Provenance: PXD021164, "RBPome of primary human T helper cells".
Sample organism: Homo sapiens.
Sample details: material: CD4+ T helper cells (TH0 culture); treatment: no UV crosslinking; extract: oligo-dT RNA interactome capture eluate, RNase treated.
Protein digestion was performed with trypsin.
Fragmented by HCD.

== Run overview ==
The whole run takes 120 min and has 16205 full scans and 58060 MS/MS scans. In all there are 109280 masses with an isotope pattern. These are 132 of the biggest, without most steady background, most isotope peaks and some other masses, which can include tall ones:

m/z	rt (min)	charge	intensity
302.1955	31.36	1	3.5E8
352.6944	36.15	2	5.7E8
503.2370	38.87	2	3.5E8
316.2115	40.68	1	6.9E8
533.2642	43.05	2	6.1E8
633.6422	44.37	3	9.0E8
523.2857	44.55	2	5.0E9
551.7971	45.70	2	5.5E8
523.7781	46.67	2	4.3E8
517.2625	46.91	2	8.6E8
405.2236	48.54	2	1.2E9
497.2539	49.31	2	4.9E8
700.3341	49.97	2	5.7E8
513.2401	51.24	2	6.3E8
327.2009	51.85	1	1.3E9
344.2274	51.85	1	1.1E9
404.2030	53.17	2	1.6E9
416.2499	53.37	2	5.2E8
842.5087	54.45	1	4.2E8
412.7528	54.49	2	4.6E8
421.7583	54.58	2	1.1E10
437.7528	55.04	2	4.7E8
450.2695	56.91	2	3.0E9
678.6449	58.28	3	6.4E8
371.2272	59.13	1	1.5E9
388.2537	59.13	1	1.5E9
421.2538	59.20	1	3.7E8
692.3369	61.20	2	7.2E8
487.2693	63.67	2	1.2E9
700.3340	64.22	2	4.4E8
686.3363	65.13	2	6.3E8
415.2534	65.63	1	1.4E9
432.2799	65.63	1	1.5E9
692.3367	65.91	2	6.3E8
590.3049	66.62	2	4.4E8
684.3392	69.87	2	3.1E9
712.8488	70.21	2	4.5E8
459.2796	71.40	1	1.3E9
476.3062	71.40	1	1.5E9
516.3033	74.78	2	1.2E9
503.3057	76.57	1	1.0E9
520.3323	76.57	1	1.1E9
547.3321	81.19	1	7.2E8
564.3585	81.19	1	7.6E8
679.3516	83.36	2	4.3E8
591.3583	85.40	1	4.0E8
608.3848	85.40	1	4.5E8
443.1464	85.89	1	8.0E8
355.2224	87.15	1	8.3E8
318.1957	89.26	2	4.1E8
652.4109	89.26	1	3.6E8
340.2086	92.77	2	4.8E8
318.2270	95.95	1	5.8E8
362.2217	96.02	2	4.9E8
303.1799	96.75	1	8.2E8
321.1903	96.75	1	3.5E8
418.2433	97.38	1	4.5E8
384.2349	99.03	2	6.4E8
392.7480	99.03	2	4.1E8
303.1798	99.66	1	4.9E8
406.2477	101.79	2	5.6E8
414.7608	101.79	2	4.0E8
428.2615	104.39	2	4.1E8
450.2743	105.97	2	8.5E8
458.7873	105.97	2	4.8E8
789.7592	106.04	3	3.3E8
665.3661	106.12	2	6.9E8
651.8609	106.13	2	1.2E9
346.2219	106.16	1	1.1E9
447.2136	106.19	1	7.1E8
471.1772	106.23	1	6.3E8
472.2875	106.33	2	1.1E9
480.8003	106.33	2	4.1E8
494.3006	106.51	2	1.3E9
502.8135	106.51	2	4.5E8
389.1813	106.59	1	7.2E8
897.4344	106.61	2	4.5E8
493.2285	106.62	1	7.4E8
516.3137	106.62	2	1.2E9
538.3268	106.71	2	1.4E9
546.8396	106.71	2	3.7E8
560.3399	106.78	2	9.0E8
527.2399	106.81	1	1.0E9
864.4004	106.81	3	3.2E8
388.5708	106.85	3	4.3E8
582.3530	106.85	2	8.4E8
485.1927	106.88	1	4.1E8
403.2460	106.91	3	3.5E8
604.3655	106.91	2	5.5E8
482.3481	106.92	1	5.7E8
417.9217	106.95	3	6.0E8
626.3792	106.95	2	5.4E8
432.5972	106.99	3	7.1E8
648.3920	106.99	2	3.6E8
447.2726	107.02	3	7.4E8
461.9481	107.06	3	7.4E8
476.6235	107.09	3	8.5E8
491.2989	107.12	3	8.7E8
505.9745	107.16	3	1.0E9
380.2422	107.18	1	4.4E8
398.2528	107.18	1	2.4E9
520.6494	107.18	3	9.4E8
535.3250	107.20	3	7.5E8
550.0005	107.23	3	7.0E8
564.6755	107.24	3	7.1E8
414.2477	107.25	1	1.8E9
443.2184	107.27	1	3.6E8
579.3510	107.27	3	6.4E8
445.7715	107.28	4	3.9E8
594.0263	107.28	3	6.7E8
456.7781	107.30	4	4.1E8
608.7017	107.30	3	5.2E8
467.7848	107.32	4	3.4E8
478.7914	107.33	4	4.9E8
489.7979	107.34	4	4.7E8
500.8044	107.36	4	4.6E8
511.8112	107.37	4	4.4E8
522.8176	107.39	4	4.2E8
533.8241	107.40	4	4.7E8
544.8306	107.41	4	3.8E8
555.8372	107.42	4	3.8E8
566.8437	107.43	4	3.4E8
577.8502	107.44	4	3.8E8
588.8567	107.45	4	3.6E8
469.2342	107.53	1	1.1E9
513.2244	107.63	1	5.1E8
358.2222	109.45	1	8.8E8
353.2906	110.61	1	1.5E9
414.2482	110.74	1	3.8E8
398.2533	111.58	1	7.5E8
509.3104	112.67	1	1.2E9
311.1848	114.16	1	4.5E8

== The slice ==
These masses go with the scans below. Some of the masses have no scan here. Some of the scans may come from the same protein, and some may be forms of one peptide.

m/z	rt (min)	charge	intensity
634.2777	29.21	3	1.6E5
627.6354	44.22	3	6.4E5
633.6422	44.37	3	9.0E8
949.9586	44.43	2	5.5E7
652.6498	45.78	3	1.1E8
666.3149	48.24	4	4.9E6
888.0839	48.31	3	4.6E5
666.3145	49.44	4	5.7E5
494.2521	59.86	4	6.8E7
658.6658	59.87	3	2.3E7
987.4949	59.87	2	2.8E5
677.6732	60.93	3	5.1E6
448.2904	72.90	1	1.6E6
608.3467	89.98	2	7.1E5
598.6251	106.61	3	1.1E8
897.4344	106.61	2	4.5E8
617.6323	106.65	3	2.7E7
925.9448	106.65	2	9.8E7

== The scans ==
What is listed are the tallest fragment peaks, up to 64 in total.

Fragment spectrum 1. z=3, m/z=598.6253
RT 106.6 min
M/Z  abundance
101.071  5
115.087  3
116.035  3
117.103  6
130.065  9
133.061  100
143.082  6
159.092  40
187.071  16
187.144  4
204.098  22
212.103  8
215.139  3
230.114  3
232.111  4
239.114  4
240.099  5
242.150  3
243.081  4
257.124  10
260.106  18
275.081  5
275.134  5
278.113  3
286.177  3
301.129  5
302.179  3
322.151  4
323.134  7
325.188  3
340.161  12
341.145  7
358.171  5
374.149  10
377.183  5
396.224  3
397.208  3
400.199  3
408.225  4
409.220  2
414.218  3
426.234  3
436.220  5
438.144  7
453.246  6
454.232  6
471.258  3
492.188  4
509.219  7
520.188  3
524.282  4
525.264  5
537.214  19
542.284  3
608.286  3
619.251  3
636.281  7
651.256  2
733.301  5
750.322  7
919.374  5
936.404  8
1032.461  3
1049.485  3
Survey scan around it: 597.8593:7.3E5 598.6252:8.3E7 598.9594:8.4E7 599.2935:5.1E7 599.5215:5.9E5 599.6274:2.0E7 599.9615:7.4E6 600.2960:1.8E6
Sequence: VC[+57.0215]NYVNWIQQTIAAN (0.99)
Protein: Trypsin (P00761, Sus scrofa), a common contaminant
Peak identities: 133.061 -> y1, 204.098 -> y2, 275.134 -> y3, 260.106 -> b2, 374.149 -> b3, 537.214 -> b4, 636.281 -> b5, 750.322 -> b6, 936.404 -> b7, 1049.485 -> b8, 116.035 -> y1-17, 187.071 -> y2-17, 257.124 -> y3-18, 471.258 -> y5-18, 520.188 -> b4-17, 619.251 -> b5-17, 733.301 -> b6-17, 919.374 -> b7-17, 1032.461 -> b8-17, 232.111 -> a2, 509.219 -> a4, 608.286 -> a5, 115.087 -> int(AA-28), 143.082 -> int(AA), 187.144 -> int(TI-28), 212.103 -> int(QT-18), 215.139 -> int(TI), 230.114 -> int(QT), 242.150 -> int(IQ), 275.081 -> int(C[+57.0215]N), 278.113 -> int(NY), 286.177 -> int(TIA), 301.129 -> int(NW), 340.161 -> int(QQT-18), 358.171 -> int(QQT), 377.183 -> int(NYV), 400.199 -> int(VNW), 438.144 -> int(C[+57.0215]NY), 101.071 -> Imm-Q, 159.092 -> Imm-W

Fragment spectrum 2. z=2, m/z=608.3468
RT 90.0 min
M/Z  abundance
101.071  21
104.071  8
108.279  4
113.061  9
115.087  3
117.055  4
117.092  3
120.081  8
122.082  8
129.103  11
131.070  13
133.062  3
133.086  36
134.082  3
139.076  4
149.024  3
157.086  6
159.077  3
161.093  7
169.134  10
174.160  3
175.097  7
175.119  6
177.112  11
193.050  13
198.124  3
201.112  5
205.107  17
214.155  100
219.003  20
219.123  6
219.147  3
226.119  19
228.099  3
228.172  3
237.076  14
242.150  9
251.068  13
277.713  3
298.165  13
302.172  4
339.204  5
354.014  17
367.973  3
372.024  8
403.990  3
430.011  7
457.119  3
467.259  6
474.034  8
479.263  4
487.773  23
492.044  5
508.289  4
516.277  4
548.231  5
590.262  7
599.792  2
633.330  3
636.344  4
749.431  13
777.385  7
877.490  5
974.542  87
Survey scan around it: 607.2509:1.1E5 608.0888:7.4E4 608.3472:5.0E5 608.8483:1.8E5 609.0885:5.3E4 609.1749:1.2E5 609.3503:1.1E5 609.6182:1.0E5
Sequence: [+57.0215]-AIPQLQGYLR (0.70)
Protein: Large ribosomal subunit protein eL6 (RPL6, Q02878), if the peptide is right
Peak identities: 175.119 -> y1, 508.289 -> y4, 636.344 -> y5, 749.431 -> y6, 877.490 -> y7, 974.542 -> y8, 487.773 -> y8^2, 242.150 -> b2, 339.204 -> b3, 467.259 -> b4, 479.263 -> y8-17^2, 101.071 -> a1, 214.155 -> a2, 198.124 -> int(PQ-28), 226.119 -> int(PQ)

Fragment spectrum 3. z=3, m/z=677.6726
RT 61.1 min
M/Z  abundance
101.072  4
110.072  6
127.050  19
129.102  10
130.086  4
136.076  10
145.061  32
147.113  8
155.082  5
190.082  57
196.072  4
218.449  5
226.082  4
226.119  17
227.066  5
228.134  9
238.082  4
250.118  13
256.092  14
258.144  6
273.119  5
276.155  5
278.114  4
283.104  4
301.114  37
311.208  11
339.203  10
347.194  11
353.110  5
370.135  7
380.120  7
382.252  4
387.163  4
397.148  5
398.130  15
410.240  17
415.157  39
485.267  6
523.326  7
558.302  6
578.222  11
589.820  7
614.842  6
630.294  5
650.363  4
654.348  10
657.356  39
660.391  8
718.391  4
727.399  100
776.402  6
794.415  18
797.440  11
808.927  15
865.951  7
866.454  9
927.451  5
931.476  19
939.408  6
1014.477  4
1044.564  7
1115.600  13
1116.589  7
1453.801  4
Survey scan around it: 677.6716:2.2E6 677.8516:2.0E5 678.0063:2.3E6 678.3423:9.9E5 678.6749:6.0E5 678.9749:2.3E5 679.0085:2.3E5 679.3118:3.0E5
Sequence: D[+57.0215]QNYPGAIAIHHPNVAEK (0.40); alternatively [+57.0215]-DQNYPGAIAIHHPNVAEK (0.35)
The fragments leave the site open.
Protein: Protease 1 (P15636, Achromobacter lyticus), a common contaminant, if the peptide is right
Peak identities, taking the likeliest candidate: 147.113 -> y1, 276.155 -> y2, 347.194 -> y3, 657.356 -> y6, 794.415 -> y7, 931.476 -> y8, 1044.564 -> y9, 1115.600 -> y10, 558.302 -> y10^2, 614.842 -> y11^2, 650.363 -> y12^2, 1453.801 -> y14, 727.399 -> y14^2, 808.927 -> y15^2, 865.951 -> y16^2, 301.114 -> b2, 415.157 -> b3, 578.222 -> b4, 129.102 -> y1-18, 130.086 -> y1-17, 258.144 -> y2-18, 776.402 -> y7-18, 718.391 -> y14-18^2, 283.104 -> b2-18, 397.148 -> b3-18, 398.130 -> b3-17, 145.061 -> a1, 273.119 -> a2, 387.163 -> a3, 155.082 -> int(PG), 226.119 -> int(PGA), 250.118 -> int(NY-28), 278.114 -> int(NY), 339.203 -> int(PGAI), 410.240 -> int(PGAIA), 523.326 -> int(PGAIAI), 101.072 -> Imm-Q, 110.072 -> Imm-H, 136.076 -> Imm-Y, 866.454 -> y16^2+i

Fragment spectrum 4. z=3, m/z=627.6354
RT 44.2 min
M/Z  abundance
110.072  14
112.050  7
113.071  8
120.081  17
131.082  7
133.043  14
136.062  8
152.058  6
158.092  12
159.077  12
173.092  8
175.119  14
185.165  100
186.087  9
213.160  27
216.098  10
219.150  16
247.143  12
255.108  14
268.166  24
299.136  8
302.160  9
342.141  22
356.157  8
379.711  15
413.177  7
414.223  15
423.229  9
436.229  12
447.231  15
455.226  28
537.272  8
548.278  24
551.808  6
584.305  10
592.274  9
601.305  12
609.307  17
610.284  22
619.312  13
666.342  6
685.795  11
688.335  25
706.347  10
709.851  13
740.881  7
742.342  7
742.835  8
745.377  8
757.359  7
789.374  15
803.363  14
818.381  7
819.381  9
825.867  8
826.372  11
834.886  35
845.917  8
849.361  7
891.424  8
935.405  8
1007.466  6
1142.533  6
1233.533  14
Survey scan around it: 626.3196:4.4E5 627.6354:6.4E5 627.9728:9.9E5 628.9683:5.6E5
Sequence: VLGQLHGGPSS[-18.0106]C[+57.0215]SATGTNR (0.50); alternatively VLGQLHGGPSSC[+57.0215]S[-18.0106]ATGTNR (0.30); alternatively VLGQLHGGPS[-18.0106]SC[+57.0215]SATGTNR (0.05)
The fragments leave the site open.
Protein: Protease 1 (P15636, Achromobacter lyticus), a common contaminant
Peak identities, taking the likeliest candidate: 175.119 -> y1, 447.231 -> y4, 548.278 -> y5, 619.312 -> y6, 706.347 -> y7, 935.405 -> y9, 1233.533 -> y13, 685.795 -> y14^2, 742.342 -> y15^2, 834.886 -> y17^2, 891.424 -> y18^2, 213.160 -> b2, 158.092 -> y1-17, 601.305 -> y6-18, 688.335 -> y7-18, 849.361 -> y8-17, 825.867 -> y17-18^2, 826.372 -> y17-17^2, 185.165 -> a2, 131.082 -> int(SA-28), 159.077 -> int(SA), 173.092 -> int(AT), 186.087 -> int(GQ), 216.098 -> int(TN), 299.136 -> int(GGPS), 436.229 -> int(GQLH), 110.072 -> Imm-H, 133.043 -> Imm-C(cam)

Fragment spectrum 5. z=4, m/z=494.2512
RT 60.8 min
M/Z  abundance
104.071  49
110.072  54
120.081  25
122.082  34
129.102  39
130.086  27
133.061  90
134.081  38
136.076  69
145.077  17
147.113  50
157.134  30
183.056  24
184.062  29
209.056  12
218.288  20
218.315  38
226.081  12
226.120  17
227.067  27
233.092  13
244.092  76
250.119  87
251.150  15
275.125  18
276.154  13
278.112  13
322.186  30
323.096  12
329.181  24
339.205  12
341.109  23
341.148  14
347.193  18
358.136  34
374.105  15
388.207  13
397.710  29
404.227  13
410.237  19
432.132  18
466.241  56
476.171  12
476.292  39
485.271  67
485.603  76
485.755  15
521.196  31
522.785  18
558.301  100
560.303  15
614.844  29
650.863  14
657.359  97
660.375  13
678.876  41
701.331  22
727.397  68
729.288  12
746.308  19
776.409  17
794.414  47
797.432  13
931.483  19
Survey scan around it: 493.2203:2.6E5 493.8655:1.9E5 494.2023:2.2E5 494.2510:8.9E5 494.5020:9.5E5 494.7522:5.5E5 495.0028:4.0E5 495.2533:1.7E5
Sequence: DQNYPGAIAIHHPNVAEK (0.99)
Protein: Protease 1 (P15636, Achromobacter lyticus), a common contaminant
Peak identities: 147.113 -> y1, 276.154 -> y2, 347.193 -> y3, 560.303 -> y5, 657.359 -> y6, 329.181 -> y6^2, 794.414 -> y7, 397.710 -> y7^2, 931.483 -> y8, 466.241 -> y8^2, 522.785 -> y9^2, 558.301 -> y10^2, 614.844 -> y11^2, 410.237 -> y11^3, 678.876 -> y13^2, 727.397 -> y14^2, 485.271 -> y14^3, 244.092 -> b2, 358.136 -> b3, 521.196 -> b4, 746.308 -> b7, 129.102 -> y1-18, 130.086 -> y1-17, 776.409 -> y7-18, 226.081 -> b2-18, 227.067 -> b2-17, 341.109 -> b3-17, 729.288 -> b7-17, 226.120 -> int(PGA), 250.119 -> int(NY-28), 251.150 -> int(IH), 275.125 -> int(HH), 278.112 -> int(NY), 322.186 -> int(AIH), 339.205 -> int(PGAI), 388.207 -> int(IHH), 110.072 -> Imm-H, 136.076 -> Imm-Y, 485.603 -> y14^3+i

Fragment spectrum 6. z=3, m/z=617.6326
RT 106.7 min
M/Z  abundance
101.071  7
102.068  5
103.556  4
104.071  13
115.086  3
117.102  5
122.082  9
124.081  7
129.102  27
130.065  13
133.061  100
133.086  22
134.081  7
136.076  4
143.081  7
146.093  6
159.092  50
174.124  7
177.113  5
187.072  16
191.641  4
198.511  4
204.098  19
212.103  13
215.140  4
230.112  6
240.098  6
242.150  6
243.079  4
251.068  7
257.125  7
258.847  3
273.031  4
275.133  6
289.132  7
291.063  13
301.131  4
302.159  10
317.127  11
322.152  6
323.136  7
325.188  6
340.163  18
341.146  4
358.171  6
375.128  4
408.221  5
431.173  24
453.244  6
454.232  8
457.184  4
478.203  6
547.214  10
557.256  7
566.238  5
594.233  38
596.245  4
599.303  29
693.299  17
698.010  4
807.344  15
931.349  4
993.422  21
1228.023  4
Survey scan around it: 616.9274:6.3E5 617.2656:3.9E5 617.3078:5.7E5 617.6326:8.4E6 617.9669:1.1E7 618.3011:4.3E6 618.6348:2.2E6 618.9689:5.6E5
Against scan 1, this peptide measures about 57.02 Da heavier. Recurring here: scan 1's y1, y2 and y3. Moved by the same mass: that scan's b2 to 317.127, b3 to 431.173, b4 to 594.233, b5 to 693.299, b6 to 807.344.
Sequence: [+57.0215]-VC[+57.0215]NYVNWIQQTIAAN (0.90)
Protein: Trypsin (P00761, Sus scrofa), a common contaminant
Peak identities: 133.061 -> y1, 204.098 -> y2, 275.133 -> y3, 317.127 -> b2, 431.173 -> b3, 594.233 -> b4, 693.299 -> b5, 807.344 -> b6, 993.422 -> b7, 187.072 -> y2-17, 257.125 -> y3-18, 129.102 -> a1, 289.132 -> a2, 566.238 -> a4, 115.086 -> int(AA-28), 143.081 -> int(AA), 212.103 -> int(QT-18), 215.140 -> int(TI), 230.112 -> int(QT), 242.150 -> int(IQ), 301.131 -> int(NW), 340.163 -> int(QQT-18), 358.171 -> int(QQT), 101.071 -> Imm-Q, 136.076 -> Imm-Y, 159.092 -> Imm-W

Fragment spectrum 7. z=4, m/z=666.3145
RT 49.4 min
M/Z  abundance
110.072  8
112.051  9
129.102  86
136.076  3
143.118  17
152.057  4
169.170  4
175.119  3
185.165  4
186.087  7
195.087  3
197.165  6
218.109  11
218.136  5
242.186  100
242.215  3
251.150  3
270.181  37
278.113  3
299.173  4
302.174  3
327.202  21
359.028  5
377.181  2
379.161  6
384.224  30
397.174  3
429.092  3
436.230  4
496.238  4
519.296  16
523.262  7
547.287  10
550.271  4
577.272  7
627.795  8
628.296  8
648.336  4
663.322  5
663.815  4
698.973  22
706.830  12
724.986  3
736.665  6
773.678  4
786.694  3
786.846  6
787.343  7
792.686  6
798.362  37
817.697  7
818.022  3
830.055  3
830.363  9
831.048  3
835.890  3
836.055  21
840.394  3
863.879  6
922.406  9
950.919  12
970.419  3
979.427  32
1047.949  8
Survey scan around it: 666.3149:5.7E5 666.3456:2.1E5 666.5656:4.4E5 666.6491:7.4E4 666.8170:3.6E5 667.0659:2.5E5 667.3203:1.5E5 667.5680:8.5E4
Sequence: [+57.0215]-VLGQLHGGPSSC[+57.0215]SATGTNRSDQYGR (0.70)
Protein: Protease 1 (P15636, Achromobacter lyticus), a common contaminant, if the peptide is right
Peak identities: 175.119 -> y1, 523.262 -> y4, 577.272 -> y10^2, 627.795 -> y11^2, 706.830 -> y13^2, 786.846 -> y14^2, 830.363 -> y15^2, 922.406 -> y17^2, 950.919 -> y18^2, 979.427 -> y19^2, 1047.949 -> y20^2, 698.973 -> y20^3, 736.665 -> y21^3, 798.362 -> y23^3, 836.055 -> y24^3, 270.181 -> b2, 327.202 -> b3, 830.055 -> b24^3, 970.419 -> y19-18^2, 129.102 -> a1, 242.186 -> a2, 186.087 -> int(GQ), 195.087 -> int(HG), 251.150 -> int(LH), 299.173 -> int(LGQ), 436.230 -> int(GQLH), 110.072 -> Imm-H, 136.076 -> Imm-Y, 628.296 -> y11^2+i, 787.343 -> y14^2+i

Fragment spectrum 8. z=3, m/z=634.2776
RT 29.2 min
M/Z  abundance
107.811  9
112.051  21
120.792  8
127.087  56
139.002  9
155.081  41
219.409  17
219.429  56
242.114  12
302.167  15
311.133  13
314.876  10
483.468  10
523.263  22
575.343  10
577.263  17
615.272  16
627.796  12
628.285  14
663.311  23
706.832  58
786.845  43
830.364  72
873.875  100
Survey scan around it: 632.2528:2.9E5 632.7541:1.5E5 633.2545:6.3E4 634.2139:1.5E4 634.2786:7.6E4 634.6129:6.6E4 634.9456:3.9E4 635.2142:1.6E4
Sequence: GPSSC[+57.0215]SATGTNRSDQYGR (0.90)
Protein: Protease 1 (P15636, Achromobacter lyticus), a common contaminant
Peak identities: 523.263 -> y4, 577.263 -> y10^2, 627.796 -> y11^2, 663.311 -> y12^2, 706.832 -> y13^2, 786.845 -> y14^2, 830.364 -> y15^2, 873.875 -> y16^2, 615.272 -> y17^3, 155.081 -> b2, 242.114 -> b3, 311.133 -> b4-18, 127.087 -> a2

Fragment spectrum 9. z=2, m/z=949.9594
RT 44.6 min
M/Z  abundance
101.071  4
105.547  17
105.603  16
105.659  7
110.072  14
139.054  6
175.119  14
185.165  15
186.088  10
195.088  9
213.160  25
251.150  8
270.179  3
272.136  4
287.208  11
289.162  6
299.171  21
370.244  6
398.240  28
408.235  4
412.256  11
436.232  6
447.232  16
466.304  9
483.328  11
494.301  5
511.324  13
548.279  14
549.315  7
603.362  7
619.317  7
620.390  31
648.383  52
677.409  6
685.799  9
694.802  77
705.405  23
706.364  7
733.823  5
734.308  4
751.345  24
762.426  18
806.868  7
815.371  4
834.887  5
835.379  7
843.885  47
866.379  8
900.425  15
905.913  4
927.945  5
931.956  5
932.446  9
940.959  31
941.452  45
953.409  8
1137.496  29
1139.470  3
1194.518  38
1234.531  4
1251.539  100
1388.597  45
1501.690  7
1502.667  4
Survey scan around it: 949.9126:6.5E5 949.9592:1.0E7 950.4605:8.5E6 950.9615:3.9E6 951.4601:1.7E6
Sequence: VLGQLHGGPSSC[+57.0215]SATGTNR (0.99)
Protein: Protease 1 (P15636, Achromobacter lyticus), a common contaminant
Peak identities: 175.119 -> y1, 289.162 -> y2, 447.232 -> y4, 548.279 -> y5, 619.317 -> y6, 866.379 -> y8, 953.409 -> y9, 1137.496 -> y11, 1194.518 -> y12, 1251.539 -> y13, 1388.597 -> y14, 694.802 -> y14^2, 1501.690 -> y15, 751.345 -> y15^2, 815.371 -> y16^2, 843.885 -> y17^2, 900.425 -> y18^2, 213.160 -> b2, 270.179 -> b3, 398.240 -> b4, 511.324 -> b5, 648.383 -> b6, 705.405 -> b7, 762.426 -> b8, 272.136 -> y2-17, 685.799 -> y14-18^2, 806.868 -> y16-17^2, 834.887 -> y17-18^2, 835.379 -> y17-17^2, 494.301 -> b5-17, 185.165 -> a2, 370.244 -> a4, 483.328 -> a5, 620.390 -> a6, 677.409 -> a7, 940.959 -> precursor-18^2, 941.452 -> precursor-17^2, 186.088 -> int(GQ), 195.088 -> int(HG), 251.150 -> int(LH), 299.171 -> int(LGQ), 412.256 -> int(LGQL), 436.232 -> int(GQLH), 101.071 -> Imm-Q, 110.072 -> Imm-H

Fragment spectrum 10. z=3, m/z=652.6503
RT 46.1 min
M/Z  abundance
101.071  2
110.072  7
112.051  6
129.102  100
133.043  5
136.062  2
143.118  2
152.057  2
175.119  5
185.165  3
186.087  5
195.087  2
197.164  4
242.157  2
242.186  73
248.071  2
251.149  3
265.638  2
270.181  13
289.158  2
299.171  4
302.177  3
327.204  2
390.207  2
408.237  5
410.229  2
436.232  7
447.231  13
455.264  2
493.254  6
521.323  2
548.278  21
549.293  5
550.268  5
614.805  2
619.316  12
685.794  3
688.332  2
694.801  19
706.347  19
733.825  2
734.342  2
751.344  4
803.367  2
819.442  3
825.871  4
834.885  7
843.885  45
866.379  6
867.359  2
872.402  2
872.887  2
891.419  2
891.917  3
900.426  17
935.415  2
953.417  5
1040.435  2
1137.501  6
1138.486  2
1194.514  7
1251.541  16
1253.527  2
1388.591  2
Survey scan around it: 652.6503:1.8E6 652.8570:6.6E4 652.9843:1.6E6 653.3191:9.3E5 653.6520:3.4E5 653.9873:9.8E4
Against scan 9, the neutral mass is about 57.02 Da heavier. Shared peaks include scan 9's y11, y12, y13, y14, y14^2, y15^2, y17^2 and y18^2. Moved by the same mass: that scan's b2 to 270.181, b3 to 327.204, b4 to 455.264, b8 to 819.442.
Sequence: [+57.0215]-VLGQLHGGPSSC[+57.0215]SATGTNR (0.80)
Protein: Protease 1 (P15636, Achromobacter lyticus), a common contaminant, if the peptide is right
Peak identities: 175.119 -> y1, 289.158 -> y2, 390.207 -> y3, 447.231 -> y4, 548.278 -> y5, 619.316 -> y6, 706.347 -> y7, 866.379 -> y8, 953.417 -> y9, 1040.435 -> y10, 1137.501 -> y11, 1194.514 -> y12, 1251.541 -> y13, 1388.591 -> y14, 694.801 -> y14^2, 751.344 -> y15^2, 843.885 -> y17^2, 900.426 -> y18^2, 270.181 -> b2, 327.204 -> b3, 455.264 -> b4, 819.442 -> b8, 410.229 -> b8^2, 891.419 -> b18^2, 265.638 -> y5-18^2, 688.332 -> y7-18, 935.415 -> y9-18, 685.794 -> y14-18^2, 834.885 -> y17-18^2, 891.917 -> y18-17^2, 825.871 -> b17-17^2, 129.102 -> a1, 242.186 -> a2, 186.087 -> int(GQ), 195.087 -> int(HG), 248.071 -> int(SC[+57.0215]), 251.149 -> int(LH), 299.171 -> int(LGQ), 436.232 -> int(GQLH), 101.071 -> Imm-Q, 110.072 -> Imm-H, 133.043 -> Imm-C(cam)

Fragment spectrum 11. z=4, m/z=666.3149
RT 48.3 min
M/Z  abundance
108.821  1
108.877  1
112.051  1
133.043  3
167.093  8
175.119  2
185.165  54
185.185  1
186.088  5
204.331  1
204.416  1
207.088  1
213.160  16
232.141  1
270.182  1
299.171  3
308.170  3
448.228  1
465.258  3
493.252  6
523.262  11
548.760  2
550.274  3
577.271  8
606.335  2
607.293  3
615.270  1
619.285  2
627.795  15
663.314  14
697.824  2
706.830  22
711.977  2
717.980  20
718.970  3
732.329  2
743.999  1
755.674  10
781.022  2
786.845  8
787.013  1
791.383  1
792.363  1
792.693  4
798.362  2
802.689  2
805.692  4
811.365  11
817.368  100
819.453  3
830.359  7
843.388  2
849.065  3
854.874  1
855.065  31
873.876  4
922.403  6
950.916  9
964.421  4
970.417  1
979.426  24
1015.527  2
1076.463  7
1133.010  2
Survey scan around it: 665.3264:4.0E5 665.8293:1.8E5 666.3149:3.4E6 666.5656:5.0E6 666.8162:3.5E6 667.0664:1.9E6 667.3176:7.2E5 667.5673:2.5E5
Against scan 8, this peptide measures about 761.42 Da heavier. Recurring here: that scan's y10^2, y11^2, y12^2, y13^2, y14^2, y15^2, y16^2 and y17^3.
Sequence: VLGQLH[+57.0215]GGPSSC[+57.0215]SATGTNRSDQYGR (0.90)
Protein: Protease 1 (P15636, Achromobacter lyticus), a common contaminant
Peak identities: 175.119 -> y1, 232.141 -> y2, 523.262 -> y4, 548.760 -> y9^2, 577.271 -> y10^2, 627.795 -> y11^2, 663.314 -> y12^2, 706.830 -> y13^2, 786.845 -> y14^2, 830.359 -> y15^2, 873.876 -> y16^2, 922.403 -> y17^2, 615.270 -> y17^3, 950.916 -> y18^2, 979.426 -> y19^2, 1076.463 -> y20^2, 717.980 -> y20^3, 1133.010 -> y21^2, 755.674 -> y21^3, 798.362 -> y22^3, 817.368 -> y23^3, 855.065 -> y24^3, 213.160 -> b2, 270.182 -> b3, 819.453 -> b8, 619.285 -> y11-17^2, 697.824 -> y13-18^2, 970.417 -> y19-18^2, 185.165 -> a2, 186.088 -> int(GQ), 299.171 -> int(LGQ), 308.170 -> int(LH[+57.0215]), 493.252 -> int(GQLH[+57.0215]), 133.043 -> Imm-C(cam)

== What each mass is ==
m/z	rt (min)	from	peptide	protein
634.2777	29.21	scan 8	GPSSC[+57.0215]SATGTNRSDQYGR	Protease 1 (P15636) of Achromobacter lyticus, a contaminant
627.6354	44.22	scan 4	VLGQLHGGPSS[-18.0106]C[+57.0215]SATGTNR (site uncertain)	Protease 1 (P15636) of Achromobacter lyticus, a contaminant
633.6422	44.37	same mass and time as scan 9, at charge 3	VLGQLHGGPSSC[+57.0215]SATGTNR	Protease 1 (P15636) of Achromobacter lyticus, a contaminant
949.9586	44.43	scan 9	VLGQLHGGPSSC[+57.0215]SATGTNR	Protease 1 (P15636) of Achromobacter lyticus, a contaminant
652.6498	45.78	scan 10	[+57.0215]-VLGQLHGGPSSC[+57.0215]SATGTNR (uncertain)	Protease 1 (P15636) of Achromobacter lyticus, a contaminant, if the peptide is right
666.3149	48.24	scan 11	VLGQLH[+57.0215]GGPSSC[+57.0215]SATGTNRSDQYGR	Protease 1 (P15636) of Achromobacter lyticus, a contaminant
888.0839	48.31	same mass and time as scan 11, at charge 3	VLGQLH[+57.0215]GGPSSC[+57.0215]SATGTNRSDQYGR	Protease 1 (P15636) of Achromobacter lyticus, a contaminant
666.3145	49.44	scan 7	[+57.0215]-VLGQLHGGPSSC[+57.0215]SATGTNRSDQYGR (uncertain)	Protease 1 (P15636) of Achromobacter lyticus, a contaminant, if the peptide is right
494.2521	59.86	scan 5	DQNYPGAIAIHHPNVAEK	Protease 1 (P15636) of Achromobacter lyticus, a contaminant
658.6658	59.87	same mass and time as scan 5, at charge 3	DQNYPGAIAIHHPNVAEK	Protease 1 (P15636) of Achromobacter lyticus, a contaminant
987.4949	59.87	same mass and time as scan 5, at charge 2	DQNYPGAIAIHHPNVAEK	Protease 1 (P15636) of Achromobacter lyticus, a contaminant
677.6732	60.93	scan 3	D[+57.0215]QNYPGAIAIHHPNVAEK (only a guess)	Protease 1 (P15636) of Achromobacter lyticus, a contaminant, if the peptide is right
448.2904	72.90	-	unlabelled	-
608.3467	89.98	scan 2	[+57.0215]-AIPQLQGYLR (uncertain)	RPL6, if the peptide is right
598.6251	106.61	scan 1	VC[+57.0215]NYVNWIQQTIAAN	Trypsin (P00761) of Sus scrofa, a contaminant
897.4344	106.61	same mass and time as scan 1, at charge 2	VC[+57.0215]NYVNWIQQTIAAN	Trypsin (P00761) of Sus scrofa, a contaminant
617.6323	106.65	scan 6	[+57.0215]-VC[+57.0215]NYVNWIQQTIAAN	Trypsin (P00761) of Sus scrofa, a contaminant
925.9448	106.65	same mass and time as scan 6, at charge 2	[+57.0215]-VC[+57.0215]NYVNWIQQTIAAN	Trypsin (P00761) of Sus scrofa, a contaminant

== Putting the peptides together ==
- Scans 4, 5, 8, 9 and 11: 4 peptides of Protease 1 (P15636, Achromobacter lyticus), a common contaminant. These scans cover residues 343-360 and 410-434 of its 653 residues. Scans 3, 7 and 10 may belong here too.